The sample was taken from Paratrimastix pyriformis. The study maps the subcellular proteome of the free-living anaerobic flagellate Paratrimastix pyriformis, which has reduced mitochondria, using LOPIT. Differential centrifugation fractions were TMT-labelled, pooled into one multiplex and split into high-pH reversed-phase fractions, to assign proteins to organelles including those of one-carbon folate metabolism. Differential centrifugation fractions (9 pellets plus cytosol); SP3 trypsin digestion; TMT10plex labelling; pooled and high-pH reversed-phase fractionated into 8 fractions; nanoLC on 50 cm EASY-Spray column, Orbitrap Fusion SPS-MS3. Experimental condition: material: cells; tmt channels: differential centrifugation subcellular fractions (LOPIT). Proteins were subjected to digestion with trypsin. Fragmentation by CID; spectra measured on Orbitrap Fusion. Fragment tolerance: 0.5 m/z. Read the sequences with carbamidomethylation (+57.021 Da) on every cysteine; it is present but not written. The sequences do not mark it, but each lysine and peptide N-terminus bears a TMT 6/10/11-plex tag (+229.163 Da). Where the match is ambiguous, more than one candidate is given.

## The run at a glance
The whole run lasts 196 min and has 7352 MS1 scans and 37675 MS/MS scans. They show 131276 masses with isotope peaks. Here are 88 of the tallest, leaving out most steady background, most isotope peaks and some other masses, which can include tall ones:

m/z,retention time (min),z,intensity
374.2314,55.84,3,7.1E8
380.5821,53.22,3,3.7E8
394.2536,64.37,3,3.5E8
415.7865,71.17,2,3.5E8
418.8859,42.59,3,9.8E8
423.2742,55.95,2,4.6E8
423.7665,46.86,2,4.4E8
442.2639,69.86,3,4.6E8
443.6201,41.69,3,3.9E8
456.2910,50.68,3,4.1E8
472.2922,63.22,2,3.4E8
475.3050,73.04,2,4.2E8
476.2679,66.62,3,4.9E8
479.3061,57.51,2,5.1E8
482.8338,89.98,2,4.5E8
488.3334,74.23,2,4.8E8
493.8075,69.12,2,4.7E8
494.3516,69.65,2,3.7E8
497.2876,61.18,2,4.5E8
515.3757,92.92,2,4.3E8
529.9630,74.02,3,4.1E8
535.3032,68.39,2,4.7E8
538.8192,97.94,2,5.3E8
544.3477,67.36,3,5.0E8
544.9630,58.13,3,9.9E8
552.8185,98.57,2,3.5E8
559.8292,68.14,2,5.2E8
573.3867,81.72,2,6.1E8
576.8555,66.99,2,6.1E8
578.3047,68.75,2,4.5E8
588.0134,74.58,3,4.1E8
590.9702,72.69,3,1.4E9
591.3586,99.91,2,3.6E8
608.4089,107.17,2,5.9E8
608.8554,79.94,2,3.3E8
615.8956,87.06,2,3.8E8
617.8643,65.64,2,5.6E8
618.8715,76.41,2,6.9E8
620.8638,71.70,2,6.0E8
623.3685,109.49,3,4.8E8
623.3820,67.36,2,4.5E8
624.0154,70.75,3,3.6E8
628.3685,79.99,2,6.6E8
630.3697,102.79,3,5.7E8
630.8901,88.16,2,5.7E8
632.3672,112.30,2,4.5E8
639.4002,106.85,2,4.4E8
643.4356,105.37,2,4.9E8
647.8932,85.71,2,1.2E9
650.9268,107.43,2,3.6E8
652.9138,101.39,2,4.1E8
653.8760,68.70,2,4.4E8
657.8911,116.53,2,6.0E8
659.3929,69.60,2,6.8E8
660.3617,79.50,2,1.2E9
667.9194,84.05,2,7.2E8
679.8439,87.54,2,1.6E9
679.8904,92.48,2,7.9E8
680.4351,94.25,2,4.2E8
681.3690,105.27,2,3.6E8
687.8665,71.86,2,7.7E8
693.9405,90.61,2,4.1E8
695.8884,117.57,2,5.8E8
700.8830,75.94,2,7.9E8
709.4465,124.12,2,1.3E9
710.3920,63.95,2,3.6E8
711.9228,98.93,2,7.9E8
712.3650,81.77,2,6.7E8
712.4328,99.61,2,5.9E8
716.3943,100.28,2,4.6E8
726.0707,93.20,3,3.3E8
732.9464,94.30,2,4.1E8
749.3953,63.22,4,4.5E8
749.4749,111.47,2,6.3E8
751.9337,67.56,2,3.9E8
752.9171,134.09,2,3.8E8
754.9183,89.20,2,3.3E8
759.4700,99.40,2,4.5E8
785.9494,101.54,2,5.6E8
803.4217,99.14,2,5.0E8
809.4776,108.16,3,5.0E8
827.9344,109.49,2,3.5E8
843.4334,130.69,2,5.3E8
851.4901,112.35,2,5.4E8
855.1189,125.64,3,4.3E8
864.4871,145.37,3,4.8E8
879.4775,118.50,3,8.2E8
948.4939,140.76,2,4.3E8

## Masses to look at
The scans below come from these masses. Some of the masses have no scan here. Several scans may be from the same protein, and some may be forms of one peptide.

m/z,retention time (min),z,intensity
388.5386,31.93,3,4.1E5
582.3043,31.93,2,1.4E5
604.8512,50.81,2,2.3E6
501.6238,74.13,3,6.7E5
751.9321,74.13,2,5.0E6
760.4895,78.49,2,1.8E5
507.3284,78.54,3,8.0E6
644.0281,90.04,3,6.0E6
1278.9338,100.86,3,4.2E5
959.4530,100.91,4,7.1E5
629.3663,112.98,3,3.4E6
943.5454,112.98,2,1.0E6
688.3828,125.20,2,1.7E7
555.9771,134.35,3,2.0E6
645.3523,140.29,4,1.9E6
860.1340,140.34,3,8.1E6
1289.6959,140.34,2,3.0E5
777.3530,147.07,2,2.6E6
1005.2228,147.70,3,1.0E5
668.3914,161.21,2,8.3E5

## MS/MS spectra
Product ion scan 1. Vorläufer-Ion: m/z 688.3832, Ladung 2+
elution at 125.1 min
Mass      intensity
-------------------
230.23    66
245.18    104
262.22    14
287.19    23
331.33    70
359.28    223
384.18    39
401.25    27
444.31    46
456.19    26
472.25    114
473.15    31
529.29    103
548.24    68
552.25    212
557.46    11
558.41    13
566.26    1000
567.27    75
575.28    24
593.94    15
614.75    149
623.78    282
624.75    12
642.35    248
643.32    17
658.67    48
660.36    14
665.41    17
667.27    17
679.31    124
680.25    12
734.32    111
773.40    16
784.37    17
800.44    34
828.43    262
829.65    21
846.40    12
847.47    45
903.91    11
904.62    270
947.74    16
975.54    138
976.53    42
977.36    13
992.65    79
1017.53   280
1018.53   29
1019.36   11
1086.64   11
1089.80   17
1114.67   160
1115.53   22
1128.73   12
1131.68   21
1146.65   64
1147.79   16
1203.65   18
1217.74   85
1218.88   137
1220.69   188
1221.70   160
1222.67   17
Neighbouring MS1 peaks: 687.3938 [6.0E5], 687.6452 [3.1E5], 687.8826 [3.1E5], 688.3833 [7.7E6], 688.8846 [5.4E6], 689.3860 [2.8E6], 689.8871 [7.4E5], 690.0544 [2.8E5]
Fragment annotation:
y2: 245.18
a1: 331.33
b1: 359.28
y3-17: 384.18
y3: 401.25
a2: 444.31
b2: 472.25
b2 13C: 473.15
b3: 529.29
y4: 548.24
b7^2+: 566.26
b8^2+: 614.75
b4: 642.35
b4 13C: 643.32
precursor-18^2+: 679.31
y5: 734.32
a5: 800.44
b5: 828.43
y6: 847.47
y7: 904.62
b6: 975.54
b6 13C: 976.53
y8: 1017.53
y8 13C: 1018.53
b7-17: 1114.67
b7-17 13C: 1115.53
b7: 1131.68
Shortlist:
1) EIGLWFRPE | high, 99%
Source protein: Nucleoside diphosphate kinase (PAPYR_7437, A0ABQ8UFF2)

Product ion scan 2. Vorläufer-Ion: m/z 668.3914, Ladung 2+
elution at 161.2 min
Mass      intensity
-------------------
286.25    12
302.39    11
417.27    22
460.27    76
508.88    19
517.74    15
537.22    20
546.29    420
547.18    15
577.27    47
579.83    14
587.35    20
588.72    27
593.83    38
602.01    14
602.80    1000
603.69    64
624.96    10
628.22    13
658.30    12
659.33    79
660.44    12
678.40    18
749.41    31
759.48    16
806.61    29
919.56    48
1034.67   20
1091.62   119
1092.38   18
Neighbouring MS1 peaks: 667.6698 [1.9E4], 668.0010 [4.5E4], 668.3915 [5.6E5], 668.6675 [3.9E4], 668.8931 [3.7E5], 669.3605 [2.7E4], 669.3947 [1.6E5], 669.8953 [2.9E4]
Fragment annotation:
y4: 417.27
b3: 577.27
y6: 587.35
precursor-18^2+: 659.33
b4: 678.40
b5: 749.41
b6: 806.61
b7: 919.56
b9: 1091.62
Shortlist:
1) YLATAGLDGLL | high, 99%
Source protein: U3 small nucleolar RNA-associated protein 7 (PAPYR_2319, A0ABQ8USG7)

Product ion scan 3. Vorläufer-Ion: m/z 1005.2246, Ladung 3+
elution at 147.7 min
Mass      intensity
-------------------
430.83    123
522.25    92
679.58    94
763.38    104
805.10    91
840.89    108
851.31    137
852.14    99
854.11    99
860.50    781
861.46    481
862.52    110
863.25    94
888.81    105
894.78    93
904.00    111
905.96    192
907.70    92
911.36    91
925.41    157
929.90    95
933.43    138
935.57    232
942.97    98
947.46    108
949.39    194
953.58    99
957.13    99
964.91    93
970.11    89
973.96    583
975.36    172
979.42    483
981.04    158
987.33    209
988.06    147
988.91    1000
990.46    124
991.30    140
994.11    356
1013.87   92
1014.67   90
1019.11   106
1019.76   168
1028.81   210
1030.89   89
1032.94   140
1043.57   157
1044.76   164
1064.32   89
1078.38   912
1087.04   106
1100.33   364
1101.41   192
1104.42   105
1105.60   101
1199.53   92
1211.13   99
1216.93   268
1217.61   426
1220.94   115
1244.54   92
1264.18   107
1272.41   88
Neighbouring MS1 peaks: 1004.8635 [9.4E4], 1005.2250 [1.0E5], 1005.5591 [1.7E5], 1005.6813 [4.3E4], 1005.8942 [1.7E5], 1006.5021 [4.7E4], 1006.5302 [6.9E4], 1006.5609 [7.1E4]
Fragment annotation:
b9^2+: 679.58
y4: 763.38
b12^2+: 851.31
y5: 860.50
y5 13C: 861.46
Shortlist:
1) EIGLWFRPEEITPASVVPCINK | fairly high, 90%
Source protein: Nucleoside diphosphate kinase (PAPYR_7437, A0ABQ8UFF2)

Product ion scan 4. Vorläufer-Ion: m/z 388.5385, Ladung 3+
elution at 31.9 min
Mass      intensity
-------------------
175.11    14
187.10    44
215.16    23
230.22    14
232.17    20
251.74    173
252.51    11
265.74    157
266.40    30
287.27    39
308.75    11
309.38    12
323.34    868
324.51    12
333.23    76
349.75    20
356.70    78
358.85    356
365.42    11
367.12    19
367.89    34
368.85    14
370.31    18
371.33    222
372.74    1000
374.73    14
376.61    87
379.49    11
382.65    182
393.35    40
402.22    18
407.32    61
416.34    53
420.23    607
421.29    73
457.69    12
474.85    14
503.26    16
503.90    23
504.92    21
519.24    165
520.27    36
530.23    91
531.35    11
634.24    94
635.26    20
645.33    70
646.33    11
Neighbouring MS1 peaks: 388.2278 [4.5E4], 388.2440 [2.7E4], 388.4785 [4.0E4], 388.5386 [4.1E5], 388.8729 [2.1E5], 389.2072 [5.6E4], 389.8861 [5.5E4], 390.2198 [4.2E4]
Fragment annotation:
y2-17: 215.16
y2: 232.17
b2^2+: 265.74
b3^2+: 323.34
y3: 333.23
b4^2+: 372.74
precursor-18^3+: 382.65
b1: 393.35
b5-18^2+: 407.32
b5^2+: 416.34
y4: 420.23
y4 13C: 421.29
y5: 519.24
y5 13C: 520.27
b2: 530.23
b2 13C: 531.35
y6: 634.24
y6 13C: 635.26
b3: 645.33
b3 13C: 646.33
Shortlist:
1) YHDVSTGR | high, 99%
Source protein: U3 small nucleolar RNA-associated protein 7 (PAPYR_2319, A0ABQ8USG7)

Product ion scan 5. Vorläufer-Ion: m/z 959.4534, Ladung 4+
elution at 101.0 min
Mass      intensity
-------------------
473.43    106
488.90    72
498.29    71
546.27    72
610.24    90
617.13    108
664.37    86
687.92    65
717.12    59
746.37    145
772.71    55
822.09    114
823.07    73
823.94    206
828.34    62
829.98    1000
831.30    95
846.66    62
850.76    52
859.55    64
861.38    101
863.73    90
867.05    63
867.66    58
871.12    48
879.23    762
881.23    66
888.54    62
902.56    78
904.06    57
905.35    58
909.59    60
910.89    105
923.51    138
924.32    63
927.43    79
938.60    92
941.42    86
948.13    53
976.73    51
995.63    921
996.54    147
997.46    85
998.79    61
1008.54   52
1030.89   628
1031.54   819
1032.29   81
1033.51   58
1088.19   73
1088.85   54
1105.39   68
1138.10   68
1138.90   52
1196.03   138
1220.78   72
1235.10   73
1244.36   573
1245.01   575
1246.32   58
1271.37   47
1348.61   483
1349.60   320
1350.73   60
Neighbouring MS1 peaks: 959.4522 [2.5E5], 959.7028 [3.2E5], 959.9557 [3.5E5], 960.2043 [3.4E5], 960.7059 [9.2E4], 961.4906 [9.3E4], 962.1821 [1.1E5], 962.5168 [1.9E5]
Fragment annotation:
b4: 546.27
b5: 617.13
y16^3+: 664.37
b6: 746.37
y21-18^3+: 823.94
y21^3+: 829.98
b14^2+: 831.30
b7: 861.38
y23^3+: 910.89
b16^2+: 923.51
y16^2+: 995.63
y17^2+: 1030.89
b9: 1105.39
y19^2+: 1138.10
y20^2+: 1196.03
y21^2+: 1244.36
b11: 1348.61
b11 13C: 1349.60
Shortlist:
1) TGSAAEDDEDQPDTIAPMQTEAALDAEDKEGR | fairly high, 90%
Source protein: U3 small nucleolar RNA-associated protein 7 (PAPYR_2319, A0ABQ8USG7)

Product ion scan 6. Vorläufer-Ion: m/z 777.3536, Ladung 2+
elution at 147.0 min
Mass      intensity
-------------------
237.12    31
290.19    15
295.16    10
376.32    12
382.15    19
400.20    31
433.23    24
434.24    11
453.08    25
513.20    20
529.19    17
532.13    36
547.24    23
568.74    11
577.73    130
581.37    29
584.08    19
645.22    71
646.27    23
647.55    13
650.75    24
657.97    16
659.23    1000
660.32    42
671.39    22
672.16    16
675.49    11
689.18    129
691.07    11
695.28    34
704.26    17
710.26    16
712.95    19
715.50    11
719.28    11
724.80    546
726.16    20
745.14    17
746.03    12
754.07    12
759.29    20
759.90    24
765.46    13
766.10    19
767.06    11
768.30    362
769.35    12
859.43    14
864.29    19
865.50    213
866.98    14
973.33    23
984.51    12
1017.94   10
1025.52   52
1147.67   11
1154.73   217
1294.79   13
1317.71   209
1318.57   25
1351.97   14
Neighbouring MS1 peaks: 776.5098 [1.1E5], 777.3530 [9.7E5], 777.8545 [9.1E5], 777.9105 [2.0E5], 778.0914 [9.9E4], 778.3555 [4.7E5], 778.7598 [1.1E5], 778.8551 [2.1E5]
Fragment annotation:
y2: 237.12
y3: 400.20
b3: 581.37
y5: 689.18
b4: 695.28
precursor-18^2+: 768.30
b6: 865.50
y8: 973.33
b7: 1025.52
b8: 1154.73
b9: 1317.71
b9 13C: 1318.57
Shortlist:
1) GFFNGICEYMS | high, 99%
Source protein: Nucleoside diphosphate kinase (PAPYR_7437, A0ABQ8UFF2)

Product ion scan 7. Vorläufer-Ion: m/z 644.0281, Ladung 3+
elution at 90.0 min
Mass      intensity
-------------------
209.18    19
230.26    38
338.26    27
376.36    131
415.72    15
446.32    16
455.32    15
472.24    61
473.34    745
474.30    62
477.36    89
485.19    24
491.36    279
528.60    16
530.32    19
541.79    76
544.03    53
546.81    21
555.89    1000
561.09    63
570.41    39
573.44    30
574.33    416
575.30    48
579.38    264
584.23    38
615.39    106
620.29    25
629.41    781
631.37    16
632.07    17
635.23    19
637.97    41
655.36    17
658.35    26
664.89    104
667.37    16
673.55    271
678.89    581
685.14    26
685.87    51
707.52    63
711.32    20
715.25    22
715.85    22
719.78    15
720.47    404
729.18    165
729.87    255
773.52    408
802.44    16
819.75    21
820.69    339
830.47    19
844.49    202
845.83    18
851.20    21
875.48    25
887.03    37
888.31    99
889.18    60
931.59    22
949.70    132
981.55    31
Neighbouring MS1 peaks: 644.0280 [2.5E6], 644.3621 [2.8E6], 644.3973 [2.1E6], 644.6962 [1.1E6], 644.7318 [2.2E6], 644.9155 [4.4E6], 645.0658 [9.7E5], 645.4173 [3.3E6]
Fragment annotation:
y1: 376.36
y2: 473.34
y2 13C: 474.30
b7^2+: 491.36
y7^2+: 544.03
b8^2+: 555.89
y3: 574.33
y3 13C: 575.30
y8^2+: 579.38
b9^2+: 629.41
b4: 658.35
y4: 673.55
b10^2+: 678.89
b11-18^2+: 720.47
b11^2+: 729.87
b5: 773.52
y5: 820.69
b6: 844.49
y6-18: 931.59
y6: 949.70
b7: 981.55
Shortlist:
1) LVSEDAHEFVTPK | high, 99%
Source protein: WSKP1 protein (PAPYR_6007, A0ABQ8UGE2)

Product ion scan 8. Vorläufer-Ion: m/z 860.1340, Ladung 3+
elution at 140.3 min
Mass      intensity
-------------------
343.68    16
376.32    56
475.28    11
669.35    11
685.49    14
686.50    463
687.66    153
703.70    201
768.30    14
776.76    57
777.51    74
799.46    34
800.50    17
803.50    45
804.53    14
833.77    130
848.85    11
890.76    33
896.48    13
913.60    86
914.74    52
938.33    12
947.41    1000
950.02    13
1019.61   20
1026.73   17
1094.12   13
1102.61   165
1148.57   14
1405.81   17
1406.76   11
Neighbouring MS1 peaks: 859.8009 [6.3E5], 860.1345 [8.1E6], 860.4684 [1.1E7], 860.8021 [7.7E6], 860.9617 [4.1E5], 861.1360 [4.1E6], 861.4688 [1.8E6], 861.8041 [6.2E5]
Fragment annotation:
y1: 376.32
y4: 686.50
y4 13C: 687.66
b10^2+: 703.70
b11^2+: 776.76
y5: 799.46
y5 13C: 800.50
b5: 803.50
b5 13C: 804.53
b12^2+: 833.77
b13^2+: 890.76
y6: 913.60
y6 13C: 914.74
b14^2+: 947.41
b7: 1019.61
y7: 1026.73
b8: 1148.57
b10: 1405.81
b10 13C: 1406.76
Shortlist:
1) TMLEVSEEQEFINLPNVK | high, 99%
Source protein: WSKP1 protein (PAPYR_6007, A0ABQ8UGE2)

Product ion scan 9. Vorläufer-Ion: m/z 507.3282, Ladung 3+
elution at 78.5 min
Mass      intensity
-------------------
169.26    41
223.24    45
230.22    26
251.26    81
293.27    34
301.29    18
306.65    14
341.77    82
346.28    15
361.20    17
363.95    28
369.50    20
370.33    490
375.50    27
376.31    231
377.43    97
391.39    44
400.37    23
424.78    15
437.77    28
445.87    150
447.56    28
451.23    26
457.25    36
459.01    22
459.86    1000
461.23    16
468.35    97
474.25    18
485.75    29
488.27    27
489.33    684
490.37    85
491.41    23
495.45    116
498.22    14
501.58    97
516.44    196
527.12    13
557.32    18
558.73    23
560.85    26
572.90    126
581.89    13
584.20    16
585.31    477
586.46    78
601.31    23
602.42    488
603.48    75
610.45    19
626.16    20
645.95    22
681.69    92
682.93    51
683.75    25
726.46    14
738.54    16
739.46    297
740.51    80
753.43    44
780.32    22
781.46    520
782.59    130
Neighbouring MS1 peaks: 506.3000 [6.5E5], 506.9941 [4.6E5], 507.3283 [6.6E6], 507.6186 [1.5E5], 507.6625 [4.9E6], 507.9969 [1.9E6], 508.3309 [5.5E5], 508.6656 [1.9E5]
Fragment annotation:
b5^2+: 341.77
y4^2+: 370.33
y1: 376.31
b6^2+: 391.39
b2: 400.37
b3: 457.25
b7^2+: 459.86
y6^2+: 468.35
y2: 489.33
y2 13C: 490.37
precursor-18^3+: 501.58
b8^2+: 516.44
y8^2+: 560.85
b9^2+: 572.90
b4: 585.31
b4 13C: 586.46
y3: 602.42
y3 13C: 603.48
y4: 739.46
y4 13C: 740.51
b6: 781.46
b6 13C: 782.59
Shortlist:
1) AVGQPVHLLK | high, 99%
Source protein: Rhamnogalacturonan II specific xylosyltransferase (PAPYR_10052, A0ABQ8UCM2)

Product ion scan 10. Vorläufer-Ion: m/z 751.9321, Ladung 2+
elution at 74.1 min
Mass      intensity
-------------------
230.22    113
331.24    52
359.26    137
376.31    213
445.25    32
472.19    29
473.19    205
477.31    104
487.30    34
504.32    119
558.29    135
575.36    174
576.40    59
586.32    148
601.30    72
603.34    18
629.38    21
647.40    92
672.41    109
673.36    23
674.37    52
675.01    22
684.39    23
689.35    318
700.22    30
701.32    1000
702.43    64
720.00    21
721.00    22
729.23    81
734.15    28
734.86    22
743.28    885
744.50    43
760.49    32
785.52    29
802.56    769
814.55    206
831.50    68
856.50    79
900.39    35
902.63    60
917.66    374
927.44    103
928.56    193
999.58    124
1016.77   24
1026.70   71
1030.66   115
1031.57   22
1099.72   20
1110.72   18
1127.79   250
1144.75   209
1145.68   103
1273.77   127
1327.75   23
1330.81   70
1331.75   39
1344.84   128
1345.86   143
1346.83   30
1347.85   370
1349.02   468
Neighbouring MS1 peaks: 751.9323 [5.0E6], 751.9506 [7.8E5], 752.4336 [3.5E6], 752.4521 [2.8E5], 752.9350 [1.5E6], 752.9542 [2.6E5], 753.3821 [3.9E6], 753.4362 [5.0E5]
Fragment annotation:
a1: 331.24
b1: 359.26
y1: 376.31
a2: 445.25
b2: 473.19
y2-17: 487.30
y2: 504.32
a3 or y3-17: 558.29
y3: 575.36
y3 13C: 576.40
b3: 586.32
y4-17: 672.41
y4-17 13C: 673.36
b4-17: 684.39
y4: 689.35
b4: 701.32
b4 13C: 702.43
precursor-18^2+: 743.28
y5-17: 785.52
y5: 802.56
b5: 814.55
y6: 917.66
b6: 928.56
b7: 999.58
y7: 1030.66
y7 13C: 1031.57
a8: 1099.72
b8-17: 1110.72
b8 or y8-17: 1127.79
y8: 1144.75
y8 13C: 1145.68
Shortlist:
1) ENIDINAQK | high, 99%
Source protein: U3 small nucleolar RNA-associated protein 7 (PAPYR_2319, A0ABQ8USG7)

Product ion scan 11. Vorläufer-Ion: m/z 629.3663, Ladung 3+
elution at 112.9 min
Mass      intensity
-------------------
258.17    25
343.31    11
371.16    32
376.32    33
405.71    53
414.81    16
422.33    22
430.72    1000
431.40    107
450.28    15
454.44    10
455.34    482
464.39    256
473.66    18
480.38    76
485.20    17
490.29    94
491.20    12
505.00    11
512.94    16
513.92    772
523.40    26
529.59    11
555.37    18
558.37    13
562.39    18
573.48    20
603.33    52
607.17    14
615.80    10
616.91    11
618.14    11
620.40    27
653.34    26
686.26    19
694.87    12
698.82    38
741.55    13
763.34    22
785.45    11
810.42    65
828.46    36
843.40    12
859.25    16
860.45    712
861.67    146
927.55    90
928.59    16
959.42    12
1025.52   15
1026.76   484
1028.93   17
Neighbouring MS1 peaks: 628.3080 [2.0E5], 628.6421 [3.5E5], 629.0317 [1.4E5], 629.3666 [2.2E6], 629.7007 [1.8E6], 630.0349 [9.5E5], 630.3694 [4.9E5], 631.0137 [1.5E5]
Fragment annotation:
y1: 376.32
b6-18^2+: 405.71
y5^2+: 430.72
b7-18^2+: 455.34
b7^2+: 464.39
y6^2+: 480.38
y2: 490.29
y2 13C: 491.20
b8^2+: 513.92
y3: 603.33
b4-17: 653.34
y4: 763.34
b6-18: 810.42
b6: 828.46
y5: 860.45
b7: 927.55
b7 13C: 928.59
b8: 1026.76
Shortlist:
1) EITPASVVPCINK | high, 99%
Source protein: Nucleoside diphosphate kinase (PAPYR_7437, A0ABQ8UFF2)

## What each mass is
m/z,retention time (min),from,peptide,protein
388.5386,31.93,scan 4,YHDVSTGR,U3 small nucleolar RNA-associated protein 7 (A0ABQ8USG7)
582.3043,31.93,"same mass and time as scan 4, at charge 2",YHDVSTGR,U3 small nucleolar RNA-associated protein 7 (A0ABQ8USG7)
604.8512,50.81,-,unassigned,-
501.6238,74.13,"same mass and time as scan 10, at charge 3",ENIDINAQK,U3 small nucleolar RNA-associated protein 7 (A0ABQ8USG7)
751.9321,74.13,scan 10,ENIDINAQK,U3 small nucleolar RNA-associated protein 7 (A0ABQ8USG7)
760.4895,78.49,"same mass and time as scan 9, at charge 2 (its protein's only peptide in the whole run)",AVGQPVHLLK,Rhamnogalacturonan II specific xylosyltransferase (A0ABQ8UCM2) (rests on one peptide)
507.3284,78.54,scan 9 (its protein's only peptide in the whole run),AVGQPVHLLK,Rhamnogalacturonan II specific xylosyltransferase (A0ABQ8UCM2) (rests on one peptide)
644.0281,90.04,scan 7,LVSEDAHEFVTPK,WSKP1 protein (A0ABQ8UGE2)
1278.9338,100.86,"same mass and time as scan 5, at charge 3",TGSAAEDDEDQPDTIAPMQTEAALDAEDKEGR,U3 small nucleolar RNA-associated protein 7 (A0ABQ8USG7)
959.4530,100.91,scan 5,TGSAAEDDEDQPDTIAPMQTEAALDAEDKEGR,U3 small nucleolar RNA-associated protein 7 (A0ABQ8USG7)
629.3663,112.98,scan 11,EITPASVVPCINK,Nucleoside diphosphate kinase (A0ABQ8UFF2)
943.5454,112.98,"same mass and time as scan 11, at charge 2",EITPASVVPCINK,Nucleoside diphosphate kinase (A0ABQ8UFF2)
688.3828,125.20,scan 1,EIGLWFRPE,Nucleoside diphosphate kinase (A0ABQ8UFF2)
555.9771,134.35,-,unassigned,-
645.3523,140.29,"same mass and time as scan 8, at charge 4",TMLEVSEEQEFINLPNVK,WSKP1 protein (A0ABQ8UGE2)
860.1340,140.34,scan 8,TMLEVSEEQEFINLPNVK,WSKP1 protein (A0ABQ8UGE2)
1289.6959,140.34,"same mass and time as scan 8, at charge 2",TMLEVSEEQEFINLPNVK,WSKP1 protein (A0ABQ8UGE2)
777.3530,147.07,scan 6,GFFNGICEYMS,Nucleoside diphosphate kinase (A0ABQ8UFF2)
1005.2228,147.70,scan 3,EIGLWFRPEEITPASVVPCINK,Nucleoside diphosphate kinase (A0ABQ8UFF2)
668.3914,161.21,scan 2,YLATAGLDGLL,U3 small nucleolar RNA-associated protein 7 (A0ABQ8USG7)

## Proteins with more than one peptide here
- Scans 1, 3, 6 and 11: 4 peptides of Nucleoside diphosphate kinase (PAPYR_7437, A0ABQ8UFF2). These scans cover residues 71-81 and 141-162 of its 166 residues.
- Scans 2, 4, 5 and 10: 4 peptides of U3 small nucleolar RNA-associated protein 7 (PAPYR_2319, A0ABQ8USG7). These scans cover residues 77-85, 218-225, 290-300 and 496-527 of its 662 residues.
- Scans 7 and 8: 2 peptides of WSKP1 protein (PAPYR_6007, A0ABQ8UGE2). These scans cover residues 21-33 and 44-61 of its 167 residues.